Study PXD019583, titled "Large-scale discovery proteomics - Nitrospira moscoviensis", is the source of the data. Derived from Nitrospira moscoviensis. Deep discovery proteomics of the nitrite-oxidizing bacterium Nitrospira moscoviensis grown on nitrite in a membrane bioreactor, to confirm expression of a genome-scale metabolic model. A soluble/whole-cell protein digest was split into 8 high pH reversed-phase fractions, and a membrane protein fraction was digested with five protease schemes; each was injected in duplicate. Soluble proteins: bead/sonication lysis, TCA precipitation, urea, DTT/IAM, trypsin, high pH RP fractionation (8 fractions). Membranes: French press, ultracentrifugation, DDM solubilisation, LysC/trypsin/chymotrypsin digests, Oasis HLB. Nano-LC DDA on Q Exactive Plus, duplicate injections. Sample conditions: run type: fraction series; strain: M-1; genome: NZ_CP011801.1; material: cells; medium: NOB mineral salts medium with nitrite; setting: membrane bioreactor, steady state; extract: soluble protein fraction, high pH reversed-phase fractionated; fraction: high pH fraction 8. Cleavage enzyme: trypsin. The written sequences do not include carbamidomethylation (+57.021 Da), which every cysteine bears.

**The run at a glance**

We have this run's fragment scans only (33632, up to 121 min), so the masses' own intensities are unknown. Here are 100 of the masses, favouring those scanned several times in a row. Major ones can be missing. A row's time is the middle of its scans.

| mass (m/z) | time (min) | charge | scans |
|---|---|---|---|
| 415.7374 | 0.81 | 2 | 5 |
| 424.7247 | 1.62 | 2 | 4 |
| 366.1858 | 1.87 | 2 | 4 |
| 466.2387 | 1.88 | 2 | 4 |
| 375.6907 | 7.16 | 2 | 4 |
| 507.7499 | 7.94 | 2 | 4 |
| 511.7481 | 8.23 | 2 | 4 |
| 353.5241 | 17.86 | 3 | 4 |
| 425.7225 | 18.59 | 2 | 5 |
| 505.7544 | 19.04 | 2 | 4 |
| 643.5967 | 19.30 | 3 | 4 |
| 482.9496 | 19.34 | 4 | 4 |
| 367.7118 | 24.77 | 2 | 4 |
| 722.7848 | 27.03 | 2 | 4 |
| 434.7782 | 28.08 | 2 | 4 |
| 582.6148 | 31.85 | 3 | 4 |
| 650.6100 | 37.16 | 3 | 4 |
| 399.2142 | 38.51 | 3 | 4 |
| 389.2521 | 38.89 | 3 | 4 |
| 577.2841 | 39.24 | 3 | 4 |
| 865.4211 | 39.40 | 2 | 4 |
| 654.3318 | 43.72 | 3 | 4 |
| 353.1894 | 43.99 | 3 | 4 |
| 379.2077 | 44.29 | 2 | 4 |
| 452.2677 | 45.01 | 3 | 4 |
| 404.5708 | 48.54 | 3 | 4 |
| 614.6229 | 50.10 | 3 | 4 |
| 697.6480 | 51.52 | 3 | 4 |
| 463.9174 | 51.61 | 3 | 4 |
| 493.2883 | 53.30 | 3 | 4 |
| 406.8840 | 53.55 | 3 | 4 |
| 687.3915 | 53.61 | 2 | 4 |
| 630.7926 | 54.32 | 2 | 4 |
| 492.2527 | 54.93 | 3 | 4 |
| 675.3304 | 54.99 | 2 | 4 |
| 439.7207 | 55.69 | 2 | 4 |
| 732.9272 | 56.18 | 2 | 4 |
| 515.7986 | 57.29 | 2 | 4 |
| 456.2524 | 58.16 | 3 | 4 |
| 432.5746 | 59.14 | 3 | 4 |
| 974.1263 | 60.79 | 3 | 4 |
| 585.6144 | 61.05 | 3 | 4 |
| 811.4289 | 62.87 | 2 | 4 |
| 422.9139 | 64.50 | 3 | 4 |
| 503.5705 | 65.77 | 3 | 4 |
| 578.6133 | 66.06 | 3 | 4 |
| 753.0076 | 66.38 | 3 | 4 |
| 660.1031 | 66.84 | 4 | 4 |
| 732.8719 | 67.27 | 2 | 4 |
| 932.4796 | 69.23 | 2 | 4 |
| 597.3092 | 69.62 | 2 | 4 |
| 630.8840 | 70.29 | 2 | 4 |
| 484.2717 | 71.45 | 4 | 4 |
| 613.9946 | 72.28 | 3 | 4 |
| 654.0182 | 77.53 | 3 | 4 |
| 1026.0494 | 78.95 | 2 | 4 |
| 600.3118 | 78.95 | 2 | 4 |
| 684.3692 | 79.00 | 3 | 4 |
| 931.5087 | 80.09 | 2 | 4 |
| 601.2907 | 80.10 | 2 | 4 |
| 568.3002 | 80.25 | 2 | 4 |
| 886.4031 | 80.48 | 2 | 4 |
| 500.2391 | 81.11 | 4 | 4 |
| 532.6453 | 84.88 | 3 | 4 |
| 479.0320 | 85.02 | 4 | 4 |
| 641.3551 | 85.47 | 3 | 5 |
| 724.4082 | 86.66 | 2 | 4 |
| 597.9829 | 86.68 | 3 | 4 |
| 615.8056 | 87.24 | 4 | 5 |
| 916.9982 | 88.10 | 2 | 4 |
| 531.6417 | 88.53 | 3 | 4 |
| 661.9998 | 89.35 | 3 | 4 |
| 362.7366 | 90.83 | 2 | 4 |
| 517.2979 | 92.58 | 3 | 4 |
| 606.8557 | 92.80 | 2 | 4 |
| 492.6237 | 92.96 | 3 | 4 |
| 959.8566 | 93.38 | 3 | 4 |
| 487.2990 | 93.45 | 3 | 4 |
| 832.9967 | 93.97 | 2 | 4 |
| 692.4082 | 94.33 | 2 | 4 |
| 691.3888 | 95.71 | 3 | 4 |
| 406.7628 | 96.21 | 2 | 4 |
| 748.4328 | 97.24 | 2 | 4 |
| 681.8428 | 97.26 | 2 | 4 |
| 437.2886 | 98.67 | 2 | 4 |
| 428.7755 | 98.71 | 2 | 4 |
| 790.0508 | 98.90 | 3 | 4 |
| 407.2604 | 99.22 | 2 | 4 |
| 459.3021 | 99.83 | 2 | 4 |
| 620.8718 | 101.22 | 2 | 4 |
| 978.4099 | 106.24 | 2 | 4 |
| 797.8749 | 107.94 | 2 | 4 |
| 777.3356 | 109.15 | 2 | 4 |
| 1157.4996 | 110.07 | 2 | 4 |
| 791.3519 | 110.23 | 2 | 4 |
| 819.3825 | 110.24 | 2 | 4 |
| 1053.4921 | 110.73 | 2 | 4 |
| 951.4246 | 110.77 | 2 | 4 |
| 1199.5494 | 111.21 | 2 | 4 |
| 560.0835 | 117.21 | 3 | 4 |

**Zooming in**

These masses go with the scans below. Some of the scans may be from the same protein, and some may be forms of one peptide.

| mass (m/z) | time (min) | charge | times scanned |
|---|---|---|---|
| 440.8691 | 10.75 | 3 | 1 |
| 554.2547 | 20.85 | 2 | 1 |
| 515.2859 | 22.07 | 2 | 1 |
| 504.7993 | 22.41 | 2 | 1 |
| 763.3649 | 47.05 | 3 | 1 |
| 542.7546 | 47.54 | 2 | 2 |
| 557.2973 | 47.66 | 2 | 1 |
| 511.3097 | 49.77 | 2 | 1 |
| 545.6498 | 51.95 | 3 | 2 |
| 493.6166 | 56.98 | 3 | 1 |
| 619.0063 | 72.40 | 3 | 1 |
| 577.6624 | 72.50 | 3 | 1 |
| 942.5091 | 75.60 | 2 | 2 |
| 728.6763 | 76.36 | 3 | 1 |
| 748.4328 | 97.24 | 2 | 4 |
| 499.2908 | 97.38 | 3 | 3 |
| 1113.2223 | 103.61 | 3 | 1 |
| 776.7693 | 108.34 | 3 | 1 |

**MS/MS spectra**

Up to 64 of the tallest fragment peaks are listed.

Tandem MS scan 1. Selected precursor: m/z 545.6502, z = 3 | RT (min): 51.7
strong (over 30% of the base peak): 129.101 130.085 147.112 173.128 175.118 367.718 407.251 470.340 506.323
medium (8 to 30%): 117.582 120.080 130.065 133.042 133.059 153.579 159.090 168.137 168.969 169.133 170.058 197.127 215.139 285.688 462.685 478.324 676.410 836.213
Best candidate: RLHVIDATCPLVIK
Probability correct: 0.90
Source protein: 4-hydroxy-3-methylbut-2-enyl diphosphate reductase (ispH, A0A0K2G964)
Fragment matches: {"y1": 147.112, "b3": 407.251, "b4": 506.323, "b6^2": 367.718, "y1-H2O": 129.101, "y1-NH3": 130.085, "a4": 478.324, "imm C(cam)": 133.042}

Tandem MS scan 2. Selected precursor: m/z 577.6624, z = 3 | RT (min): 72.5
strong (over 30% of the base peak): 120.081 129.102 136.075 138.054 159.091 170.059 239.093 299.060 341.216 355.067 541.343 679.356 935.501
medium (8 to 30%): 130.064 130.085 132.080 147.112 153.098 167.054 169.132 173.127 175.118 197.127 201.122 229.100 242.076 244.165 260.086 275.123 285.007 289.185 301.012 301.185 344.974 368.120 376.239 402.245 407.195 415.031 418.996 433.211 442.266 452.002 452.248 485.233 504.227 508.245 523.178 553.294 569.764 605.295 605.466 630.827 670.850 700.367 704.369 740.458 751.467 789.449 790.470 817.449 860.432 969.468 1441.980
Best candidate: YRIDGVLYPVLTPPK
Probability correct: 0.99
Source protein: protein-secreting ATPase (gspE, A0A0K2GD48)
Fragment matches: {"y1": 147.112, "y2": 244.165, "y3": 341.216, "y4": 442.266, "y7": 751.467, "y7^2": 376.239, "b5": 605.295, "b6": 704.369, "b7": 817.449, "y1-H2O": 129.102, "y1-NH3": 130.085, "imm Y": 136.075}

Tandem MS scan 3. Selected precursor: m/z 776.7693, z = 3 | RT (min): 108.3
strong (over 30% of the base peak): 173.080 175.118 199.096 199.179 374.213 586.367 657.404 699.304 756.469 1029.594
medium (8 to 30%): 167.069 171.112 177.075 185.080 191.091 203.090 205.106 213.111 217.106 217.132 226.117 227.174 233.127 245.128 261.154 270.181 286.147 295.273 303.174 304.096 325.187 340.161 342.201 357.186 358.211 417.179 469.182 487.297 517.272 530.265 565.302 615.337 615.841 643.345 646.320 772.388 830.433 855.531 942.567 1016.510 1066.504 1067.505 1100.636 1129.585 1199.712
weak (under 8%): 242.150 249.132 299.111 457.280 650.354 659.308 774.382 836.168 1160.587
Best candidate: LIDMGIEPFLVASSVVAVLAQR
Probability correct: 0.99
Source protein: protein-secreting ATPase (gspE, A0A0K2GD48)
Fragment matches: {"y1": 175.118, "y2": 303.174, "y3": 374.213, "y4": 487.297, "y5": 586.367, "y6": 657.404, "y7": 756.469, "y8": 855.531, "y9": 942.567, "y10": 1029.594, "y11": 1100.636, "y12": 1199.712, "b2": 227.174, "b3": 342.201, "b5": 530.265, "b6": 643.345, "b7": 772.388, "b9": 1016.510, "b10": 1129.585, "y2-NH3": 286.147, "y3-NH3": 357.186, "a2": 199.179, "int GI": 171.112, "int PF-CO": 217.132, "int PF": 245.128, "int VVA": 270.181, "int DMG": 304.096, "int PFL": 358.211, "int IDMG": 417.179, "int PFLV": 457.280}

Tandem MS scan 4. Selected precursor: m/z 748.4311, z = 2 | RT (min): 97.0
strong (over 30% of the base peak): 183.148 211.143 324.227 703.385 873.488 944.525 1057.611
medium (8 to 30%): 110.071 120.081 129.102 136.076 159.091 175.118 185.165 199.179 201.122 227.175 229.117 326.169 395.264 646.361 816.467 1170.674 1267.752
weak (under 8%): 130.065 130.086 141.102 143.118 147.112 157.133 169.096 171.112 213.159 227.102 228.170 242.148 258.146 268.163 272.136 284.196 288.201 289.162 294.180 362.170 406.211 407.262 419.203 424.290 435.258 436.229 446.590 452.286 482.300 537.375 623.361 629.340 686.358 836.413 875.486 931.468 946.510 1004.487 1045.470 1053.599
Best candidate: VEPILAGLGPLFNR
Probability correct: 0.99
Source protein: Nitrogen regulatory protein P-II (glnB, A0A0K2GFB2)
Fragment matches: {"y1": 175.118, "y2": 289.162, "y3": 436.229, "y5": 646.361, "y6": 703.385, "y7": 816.467, "y8": 873.488, "y9": 944.525, "y10": 1057.611, "y12": 1267.752, "b2": 229.117, "b3": 326.169, "y2-NH3": 272.136, "y3-NH3": 419.203, "y5-NH3": 629.340, "y6-NH3": 686.358, "a2": 201.122, "int GL-CO": 143.118, "int GL": 171.112, "int PI-CO": 183.148, "int IL-CO": 199.179, "int PI": 211.143, "int EP": 227.102, "int IL": 227.175, "int LAG": 242.148, "int LGP": 268.163, "int PIL": 324.227, "int PILA": 395.264, "int PILAG": 452.286, "imm F": 120.081}

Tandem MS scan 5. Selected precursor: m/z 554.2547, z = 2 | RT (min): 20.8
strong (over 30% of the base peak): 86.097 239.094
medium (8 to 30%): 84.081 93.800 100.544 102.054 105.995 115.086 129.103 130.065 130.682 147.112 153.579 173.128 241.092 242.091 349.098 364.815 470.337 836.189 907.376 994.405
Best candidate: unknown

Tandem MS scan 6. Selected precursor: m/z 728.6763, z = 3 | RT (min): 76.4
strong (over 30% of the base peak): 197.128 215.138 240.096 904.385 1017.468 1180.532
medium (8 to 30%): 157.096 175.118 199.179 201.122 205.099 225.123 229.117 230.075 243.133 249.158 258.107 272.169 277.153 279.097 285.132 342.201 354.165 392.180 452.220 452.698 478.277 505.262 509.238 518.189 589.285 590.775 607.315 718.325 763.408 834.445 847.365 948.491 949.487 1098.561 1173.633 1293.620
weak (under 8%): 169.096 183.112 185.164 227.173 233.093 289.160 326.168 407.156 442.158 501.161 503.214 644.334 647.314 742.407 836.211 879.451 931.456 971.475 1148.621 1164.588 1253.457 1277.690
Best candidate: ELEQYDIIYIGEEHYNR
Probability correct: 0.99
Source protein: Haem-binding uptake Tiki superfamily ChaN domain-containing protein (NITMOv2_0262, A0A0K2G6V1)
Fragment matches: {"y1": 175.118, "y2": 289.160, "y3": 452.220, "y4": 589.285, "y5": 718.325, "y6": 847.365, "y7": 904.385, "y7^2": 452.698, "y8": 1017.468, "y8^2": 509.238, "y9": 1180.532, "y9^2": 590.775, "y10": 1293.620, "y10^2": 647.314, "b2": 243.133, "b2-H2O": 225.123, "b3-H2O": 354.165, "a2": 215.138, "int II-CO": 199.179, "int DI-CO": 201.122, "int II": 227.173, "int DI": 229.117, "int EQ-H2O": 240.096, "int IY-CO": 249.158, "int EQ": 258.107, "int IY": 277.153, "int YD": 279.097, "int DII": 342.201, "int YDI": 392.180, "int QYD": 407.156, "int YDII": 505.262}

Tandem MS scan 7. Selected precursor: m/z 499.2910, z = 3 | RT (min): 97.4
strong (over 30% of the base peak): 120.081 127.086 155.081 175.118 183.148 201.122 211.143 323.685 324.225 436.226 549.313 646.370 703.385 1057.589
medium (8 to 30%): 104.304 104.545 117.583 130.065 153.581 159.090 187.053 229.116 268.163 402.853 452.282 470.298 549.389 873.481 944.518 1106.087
The same neutral mass as scan 4, in a different charge state and at about the same time. Shared peaks include scan 4's b2, y1, y3, y5, y6, y8, y9 and y10.
Best candidate: VEPILAGLGPLFNR
Probability correct: 0.99
Source protein: Nitrogen regulatory protein P-II (glnB, A0A0K2GFB2)
Fragment matches: {"y1": 175.118, "y3": 436.226, "y4": 549.313, "y5": 646.370, "y5^2": 323.685, "y6": 703.385, "y8": 873.481, "y9": 944.518, "y10": 1057.589, "b2": 229.116, "a2": 201.122, "int GP-CO": 127.086, "int GP": 155.081, "int PI-CO": 183.148, "int PI": 211.143, "int LGP": 268.163, "int PIL": 324.225, "int PILAG": 452.282, "imm F": 120.081}

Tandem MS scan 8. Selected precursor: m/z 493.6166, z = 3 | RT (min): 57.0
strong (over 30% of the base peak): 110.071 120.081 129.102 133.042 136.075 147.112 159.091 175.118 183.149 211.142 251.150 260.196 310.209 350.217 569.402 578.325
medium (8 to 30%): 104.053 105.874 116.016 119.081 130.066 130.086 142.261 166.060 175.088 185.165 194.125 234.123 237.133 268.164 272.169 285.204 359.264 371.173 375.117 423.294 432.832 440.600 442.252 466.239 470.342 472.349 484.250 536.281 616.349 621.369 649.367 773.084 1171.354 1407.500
Compared with scan 1, this peptide measures about 156.10 Da lighter. The peaks in common include scan 1's y1. Moved by the same mass: scan 1's b3 to 251.150 (b2 here), b4 to 350.217 (b3 here).
Best candidate: LHVIDATCPLVIK
Probability correct: 0.99
Source protein: 4-hydroxy-3-methylbut-2-enyl diphosphate reductase (ispH, A0A0K2G964)
Fragment matches: {"y1": 147.112, "y2": 260.196, "y3": 359.264, "y4": 472.349, "y5": 569.402, "y5^2": 285.204, "b2": 251.150, "b3": 350.217, "b5": 578.325, "b6": 649.367, "y1-H2O": 129.102, "y1-NH3": 130.086, "y8-H2O^2": 442.252, "a6": 621.369, "int PLV": 310.209, "int CPL": 371.173, "int PLVI": 423.294, "imm H": 110.071, "imm C(cam)": 133.042}

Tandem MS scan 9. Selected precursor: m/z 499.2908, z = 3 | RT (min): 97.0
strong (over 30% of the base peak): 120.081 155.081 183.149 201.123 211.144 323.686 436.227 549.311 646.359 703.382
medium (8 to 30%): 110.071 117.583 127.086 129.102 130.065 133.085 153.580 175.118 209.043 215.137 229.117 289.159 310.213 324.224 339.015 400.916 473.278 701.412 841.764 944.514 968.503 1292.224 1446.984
Same precursor as scan 7 and at about the same time. The peaks in common include scan 7's b2, y1, y3, y4, y5, y5^2, y6 and y9.
Best candidate: VEPILAGLGPLFNR
Probability correct: 0.99
Source protein: Nitrogen regulatory protein P-II (glnB, A0A0K2GFB2)
Fragment matches: {"y1": 175.118, "y2": 289.159, "y3": 436.227, "y4": 549.311, "y5": 646.359, "y5^2": 323.686, "y6": 703.382, "y9": 944.514, "b2": 229.117, "a2": 201.123, "int GP-CO": 127.086, "int GP": 155.081, "int PI-CO": 183.149, "int PI": 211.144, "int PIL": 324.224, "imm F": 120.081}

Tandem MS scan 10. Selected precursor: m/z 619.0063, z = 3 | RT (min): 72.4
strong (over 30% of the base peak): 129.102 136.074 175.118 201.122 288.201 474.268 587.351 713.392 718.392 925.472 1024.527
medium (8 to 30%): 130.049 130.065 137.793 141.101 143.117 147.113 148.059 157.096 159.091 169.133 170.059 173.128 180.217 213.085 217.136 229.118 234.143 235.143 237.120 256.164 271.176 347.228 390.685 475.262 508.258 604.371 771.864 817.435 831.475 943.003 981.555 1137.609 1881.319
Best candidate: SILRQDPDVIMIGEIR
Probability correct: 0.99
Source protein: protein-secreting ATPase (gspE, A0A0K2GD48)
Fragment matches: {"y1": 175.118, "y2": 288.201, "y4": 474.268, "y5": 587.351, "y6": 718.392, "y7": 831.475, "b2": 201.122, "b6": 713.392, "b8": 925.472, "b9": 1024.527, "b10": 1137.609, "y2-NH3": 271.176, "a2": 173.128, "int DP": 213.085}

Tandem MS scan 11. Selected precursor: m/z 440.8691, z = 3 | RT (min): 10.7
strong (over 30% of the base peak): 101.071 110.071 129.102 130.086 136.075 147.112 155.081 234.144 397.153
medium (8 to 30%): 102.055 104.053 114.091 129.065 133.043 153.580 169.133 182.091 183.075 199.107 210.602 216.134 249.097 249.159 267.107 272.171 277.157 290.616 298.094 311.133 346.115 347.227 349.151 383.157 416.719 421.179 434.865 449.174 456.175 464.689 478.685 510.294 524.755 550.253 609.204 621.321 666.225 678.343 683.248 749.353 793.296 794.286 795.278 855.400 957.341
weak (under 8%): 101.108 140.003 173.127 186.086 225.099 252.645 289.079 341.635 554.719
Best candidate: QAEHCGQYLSK
Probability correct: 0.99
Source protein: Single-stranded DNA-binding protein (ssb, A0A0K2G806)
Fragment matches: {"y1": 147.112, "y2": 234.144, "y3": 347.227, "y4": 510.294, "y7": 855.400, "b6": 683.248, "y1-H2O": 129.102, "y1-NH3": 130.086, "y2-H2O": 216.134, "y5-NH3": 621.321, "y6-NH3": 678.343, "b2-H2O": 182.091, "b2-NH3": 183.075, "b3-H2O": 311.133, "b4-NH3": 449.174, "b5-NH3": 609.204, "b6-NH3": 666.225, "b7-H2O": 793.296, "b7-NH3": 794.286, "b7-H2O^2": 397.153, "b8-NH3": 957.341, "b8-H2O^2": 478.685, "a1": 101.071, "prec-H2O^3": 434.865, "int GQ": 186.086, "int EH-H2O": 249.097, "int EH": 267.107, "int HC": 298.094, "int CGQ": 346.115, "int GQY": 349.151, "imm K": 101.108, "imm E": 102.055, "imm H": 110.071, "imm C(cam)": 133.043, "imm Y": 136.075}

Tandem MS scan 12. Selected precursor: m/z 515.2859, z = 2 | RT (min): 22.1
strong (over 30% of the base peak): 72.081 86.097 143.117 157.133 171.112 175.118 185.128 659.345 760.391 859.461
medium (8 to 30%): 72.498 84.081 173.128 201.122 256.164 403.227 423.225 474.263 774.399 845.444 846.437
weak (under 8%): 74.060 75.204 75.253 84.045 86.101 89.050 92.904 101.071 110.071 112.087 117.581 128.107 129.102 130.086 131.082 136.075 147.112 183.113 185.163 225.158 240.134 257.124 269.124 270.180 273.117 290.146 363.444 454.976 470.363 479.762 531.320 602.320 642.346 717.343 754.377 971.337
Best candidate: AVVTGQAIDR
Probability correct: 0.99
Source protein: PorV/PorQ family protein (NITMOv2_2288, A0A0K2GCV8)
Fragment matches: {"y1": 175.118, "y2": 290.146, "y3": 403.227, "y4": 474.263, "y5": 602.320, "y6": 659.345, "y7": 760.391, "y8": 859.461, "y9^2": 479.762, "b2": 171.112, "b3": 270.180, "y2-NH3": 273.117, "a2": 143.117, "int AI-CO": 157.133, "int VT-CO": 173.128, "int VT-H2O": 183.113, "int AI": 185.128, "int VT": 201.122, "int GQA": 257.124, "imm V": 72.081, "imm T": 74.060, "imm Q-NH3": 84.045, "imm L/I": 86.097, "imm Q": 101.071, "imm R-NH3": 112.087}

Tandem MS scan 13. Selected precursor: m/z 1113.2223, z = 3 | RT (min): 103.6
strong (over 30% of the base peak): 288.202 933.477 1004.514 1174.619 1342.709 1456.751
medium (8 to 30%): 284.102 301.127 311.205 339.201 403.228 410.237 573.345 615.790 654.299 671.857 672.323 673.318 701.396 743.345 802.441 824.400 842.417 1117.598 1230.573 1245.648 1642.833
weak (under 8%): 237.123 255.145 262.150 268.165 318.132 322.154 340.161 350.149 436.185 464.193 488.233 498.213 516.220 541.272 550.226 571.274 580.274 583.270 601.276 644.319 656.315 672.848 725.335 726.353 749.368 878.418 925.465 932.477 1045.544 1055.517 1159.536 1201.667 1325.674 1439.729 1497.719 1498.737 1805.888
Best candidate: AAGMGGAGVAVTTDALATYW[Oxidation]NPAGLAMTQAVDIR with an M+1 precursor
Probability correct: 0.90
Source protein: PorV/PorQ family protein (NITMOv2_2288, A0A0K2GCV8)
Fragment matches: {"y2": 288.202, "y3": 403.228, "y6": 701.396, "y7": 802.441, "y8": 933.477, "y9": 1004.514, "y10": 1117.598, "y11": 1174.619, "y12": 1245.648, "y13": 1342.709, "y13^2": 671.857, "y14": 1456.751, "b7": 516.220, "b10": 743.345, "b11": 842.417, "b14": 1159.536, "b15": 1230.573, "y14-NH3": 1439.729, "b7-H2O": 498.213, "b9-H2O": 654.299, "b10-H2O": 725.335, "b11-H2O": 824.400, "b18-H2O": 1497.719, "int PAGL": 339.201, "int NPAG": 340.161, "int PAGLA": 410.237}

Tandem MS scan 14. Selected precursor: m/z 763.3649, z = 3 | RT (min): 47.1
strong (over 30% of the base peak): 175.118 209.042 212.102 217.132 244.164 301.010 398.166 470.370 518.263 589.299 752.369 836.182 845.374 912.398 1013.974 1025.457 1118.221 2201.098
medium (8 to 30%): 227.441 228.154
Best candidate: FPNIKGPHQEDICYATQNR
Probability correct: 0.90
Source protein: 4-hydroxy-3-methylbut-2-enyl diphosphate reductase (ispH, A0A0K2G964)
Fragment matches: {"y1": 175.118, "y4": 518.263, "y5": 589.299, "y6": 752.369, "y7": 912.398, "y17-NH3^2": 1013.974, "a2": 217.132, "int PN": 212.102}

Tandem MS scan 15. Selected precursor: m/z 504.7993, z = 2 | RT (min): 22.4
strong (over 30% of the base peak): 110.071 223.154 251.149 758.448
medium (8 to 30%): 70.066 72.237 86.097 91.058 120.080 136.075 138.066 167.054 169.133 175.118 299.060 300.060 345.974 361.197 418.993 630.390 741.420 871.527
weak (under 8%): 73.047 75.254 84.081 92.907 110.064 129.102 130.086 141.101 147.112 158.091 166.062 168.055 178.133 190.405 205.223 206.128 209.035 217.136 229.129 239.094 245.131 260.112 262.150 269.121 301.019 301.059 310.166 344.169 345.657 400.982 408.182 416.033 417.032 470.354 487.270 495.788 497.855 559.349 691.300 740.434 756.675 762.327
Best candidate: HLQASIIAR
Probability correct: 0.99
Source protein: protein-secreting ATPase (gspE, A0A0K2GD48)
Fragment matches: {"y1": 175.118, "y5": 559.349, "y6": 630.390, "y7": 758.448, "y8": 871.527, "b2": 251.149, "y1-NH3": 158.091, "y2-NH3": 229.129, "y7-H2O": 740.434, "y7-NH3": 741.420, "b3-H2O": 361.197, "a2": 223.154, "prec-H2O^2": 495.788, "imm L/I": 86.097, "imm H": 110.071}

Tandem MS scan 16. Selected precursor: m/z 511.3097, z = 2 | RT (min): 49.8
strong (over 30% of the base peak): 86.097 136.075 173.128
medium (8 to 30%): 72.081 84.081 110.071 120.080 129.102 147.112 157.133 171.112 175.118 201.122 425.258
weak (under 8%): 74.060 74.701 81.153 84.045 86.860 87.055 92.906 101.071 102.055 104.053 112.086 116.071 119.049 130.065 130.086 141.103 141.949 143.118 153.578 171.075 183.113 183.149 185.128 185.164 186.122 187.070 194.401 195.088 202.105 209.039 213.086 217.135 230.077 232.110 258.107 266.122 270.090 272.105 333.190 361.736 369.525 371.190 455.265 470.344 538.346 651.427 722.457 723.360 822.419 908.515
Best candidate: LGEALLHLR
Probability correct: 0.99
Source protein: protein-secreting ATPase (gspE, A0A0K2GD48)
Fragment matches: {"y1": 175.118, "y3": 425.258, "y4": 538.346, "y5": 651.427, "y6": 722.457, "y6^2": 361.736, "y8": 908.515, "b2": 171.112, "b4": 371.190, "a2": 143.118, "int GEA": 258.107, "imm E-H2O": 84.045, "imm L/I": 86.097, "imm E": 102.055, "imm H": 110.071, "imm R-NH3": 112.086}

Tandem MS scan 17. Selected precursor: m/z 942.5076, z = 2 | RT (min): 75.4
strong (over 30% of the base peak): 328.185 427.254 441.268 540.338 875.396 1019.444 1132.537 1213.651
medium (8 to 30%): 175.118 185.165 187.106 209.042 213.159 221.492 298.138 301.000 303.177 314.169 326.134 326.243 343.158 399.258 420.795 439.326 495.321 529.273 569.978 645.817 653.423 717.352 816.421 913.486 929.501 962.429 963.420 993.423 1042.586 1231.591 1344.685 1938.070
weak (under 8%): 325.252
Best candidate: LVDVILVIGSPNSSNSNR
Probability correct: 0.99
Source protein: 4-hydroxy-3-methylbut-2-enyl diphosphate reductase (ispH, A0A0K2G964)
Fragment matches: {"y1": 175.118, "y8": 875.396, "y9": 962.429, "y10": 1019.444, "y11": 1132.537, "y12": 1231.591, "y13": 1344.685, "b2": 213.159, "b3": 328.185, "b4": 427.254, "b5": 540.338, "b6": 653.423, "a2": 185.165, "a4": 399.258, "int VDV": 314.169, "int VIL": 326.243, "int ILVI": 439.326, "int DVIL": 441.268}

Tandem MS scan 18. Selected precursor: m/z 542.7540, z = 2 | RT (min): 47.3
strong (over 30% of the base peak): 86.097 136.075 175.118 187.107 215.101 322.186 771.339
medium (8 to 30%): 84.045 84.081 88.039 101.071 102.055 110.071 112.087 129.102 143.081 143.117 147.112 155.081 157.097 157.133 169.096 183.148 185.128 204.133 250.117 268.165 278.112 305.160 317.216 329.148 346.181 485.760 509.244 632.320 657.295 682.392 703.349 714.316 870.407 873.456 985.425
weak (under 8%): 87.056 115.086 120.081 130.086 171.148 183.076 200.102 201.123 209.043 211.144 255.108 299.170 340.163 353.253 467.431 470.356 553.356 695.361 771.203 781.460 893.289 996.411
Best candidate: VDVGGGYDFR
Probability correct: 0.99
Source protein: PorV/PorQ family protein (NITMOv2_2288, A0A0K2GCV8)
Fragment matches: {"y1": 175.118, "y2": 322.186, "y5": 657.295, "y5^2": 329.148, "y6": 714.316, "y7": 771.339, "y8": 870.407, "y9": 985.425, "b2": 215.101, "y2-NH3": 305.160, "a2": 187.107, "int VG-CO": 129.102, "int VG": 157.097, "int GGY": 278.112, "imm D": 88.039, "imm R-NH3": 112.087, "imm F": 120.081, "imm Y": 136.075}

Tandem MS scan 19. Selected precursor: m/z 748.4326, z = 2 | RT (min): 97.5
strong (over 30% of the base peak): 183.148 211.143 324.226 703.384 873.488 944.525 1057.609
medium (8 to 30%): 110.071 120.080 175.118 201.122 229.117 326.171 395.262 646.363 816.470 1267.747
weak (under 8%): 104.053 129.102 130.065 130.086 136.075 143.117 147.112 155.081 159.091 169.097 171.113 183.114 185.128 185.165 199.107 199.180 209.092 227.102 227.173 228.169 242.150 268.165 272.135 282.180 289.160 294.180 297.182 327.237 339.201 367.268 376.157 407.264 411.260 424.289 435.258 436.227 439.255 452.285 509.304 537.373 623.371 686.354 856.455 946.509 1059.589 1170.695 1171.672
The same neutral mass as scan 9, at another charge. Recurring here: scan 9's b2, y1, y2, y3, y5, y6 and y9.
Best candidate: VEPILAGLGPLFNR
Probability correct: 0.99
Source protein: Nitrogen regulatory protein P-II (glnB, A0A0K2GFB2)
Fragment matches: {"y1": 175.118, "y2": 289.160, "y3": 436.227, "y5": 646.363, "y6": 703.384, "y7": 816.470, "y8": 873.488, "y9": 944.525, "y10": 1057.609, "y11": 1170.695, "y12": 1267.747, "b2": 229.117, "b3": 326.171, "b4": 439.255, "b6": 623.371, "y2-NH3": 272.135, "y6-NH3": 686.354, "y8-NH3": 856.455, "a2": 201.122, "a4": 411.260, "int GL-CO": 143.117, "int GP": 155.081, "int GL": 171.113, "int PI-CO": 183.148, "int LA": 185.128, "int EP-CO": 199.107, "int IL-CO": 199.180, "int EP-H2O": 209.092, "int PI": 211.143, "int EP": 227.102, "int IL": 227.173, "int LAG": 242.150, "int LGP": 268.165, "int PIL": 324.226, "int PILA": 395.262, "int PILAG": 452.285, "imm F": 120.080}

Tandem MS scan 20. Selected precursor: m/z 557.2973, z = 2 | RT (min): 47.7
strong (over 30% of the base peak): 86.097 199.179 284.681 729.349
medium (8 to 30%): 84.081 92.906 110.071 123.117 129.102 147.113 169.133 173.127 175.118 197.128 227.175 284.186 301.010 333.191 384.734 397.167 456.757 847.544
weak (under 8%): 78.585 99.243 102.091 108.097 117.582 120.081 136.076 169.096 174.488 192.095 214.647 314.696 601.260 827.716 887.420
Best candidate: LIASPPSDWK
Probability correct: 0.90
Source protein: Glycosyltransferase RgtA/B/C/D-like domain-containing protein (NITMOv2_3375, A0A0K2GGM0)
Fragment matches: {"y1": 147.113, "y2": 333.191, "y6": 729.349, "y8": 887.420, "b2": 227.175, "y1-H2O": 129.102, "a2": 199.179, "imm K-NH3": 84.081, "imm L/I": 86.097}

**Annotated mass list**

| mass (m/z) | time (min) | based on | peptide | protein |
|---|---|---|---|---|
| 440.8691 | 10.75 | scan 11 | QAEHCGQYLSK | ssb |
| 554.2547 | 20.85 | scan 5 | unknown | - |
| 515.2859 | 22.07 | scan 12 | AVVTGQAIDR | PorV/PorQ family protein (A0A0K2GCV8) |
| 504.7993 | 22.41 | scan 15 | HLQASIIAR | gspE |
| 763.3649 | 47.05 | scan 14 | FPNIKGPHQEDICYATQNR | ispH |
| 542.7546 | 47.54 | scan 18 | VDVGGGYDFR | PorV/PorQ family protein (A0A0K2GCV8) |
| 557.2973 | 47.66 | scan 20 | LIASPPSDWK | Glycosyltransferase RgtA/B/C/D-like domain-containing protein (A0A0K2GGM0) |
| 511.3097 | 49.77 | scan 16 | LGEALLHLR | gspE |
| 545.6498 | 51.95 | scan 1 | RLHVIDATCPLVIK | ispH |
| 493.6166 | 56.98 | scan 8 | LHVIDATCPLVIK | ispH |
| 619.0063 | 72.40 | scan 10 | SILRQDPDVIMIGEIR | gspE |
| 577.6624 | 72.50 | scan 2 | YRIDGVLYPVLTPPK | gspE |
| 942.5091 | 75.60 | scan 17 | LVDVILVIGSPNSSNSNR | ispH |
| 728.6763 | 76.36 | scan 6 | ELEQYDIIYIGEEHYNR | Haem-binding uptake Tiki superfamily ChaN domain-containing protein (A0A0K2G6V1) |
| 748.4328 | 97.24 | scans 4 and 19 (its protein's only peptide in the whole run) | VEPILAGLGPLFNR | glnB (rests on one peptide) |
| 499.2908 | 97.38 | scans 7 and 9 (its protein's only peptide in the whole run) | VEPILAGLGPLFNR | glnB (rests on one peptide) |
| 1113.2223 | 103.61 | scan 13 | AAGMGGAGVAVTTDALATYW[Oxidation]NPAGLAMTQAVDIR with an M+1 precursor | PorV/PorQ family protein (A0A0K2GCV8) |
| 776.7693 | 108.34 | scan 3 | LIDMGIEPFLVASSVVAVLAQR | gspE |

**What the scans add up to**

- Scans 1, 8, 14 and 17: 4 peptides of 4-hydroxy-3-methylbut-2-enyl diphosphate reductase (ispH, A0A0K2G964). These scans cover residues 88-101, 182-200 and 210-227 of its 313 residues.
- Scans 2, 3, 10, 15 and 16: 5 peptides of protein-secreting ATPase (gspE, A0A0K2GD48). These scans cover residues 75-83, 257-280, 423-438 and 472-493 of its 609 residues.
- Scans 12, 13 and 18: 3 peptides of PorV/PorQ family protein (NITMOv2_2288, A0A0K2GCV8). These scans cover residues 33-76 and 345-354 of its 368 residues.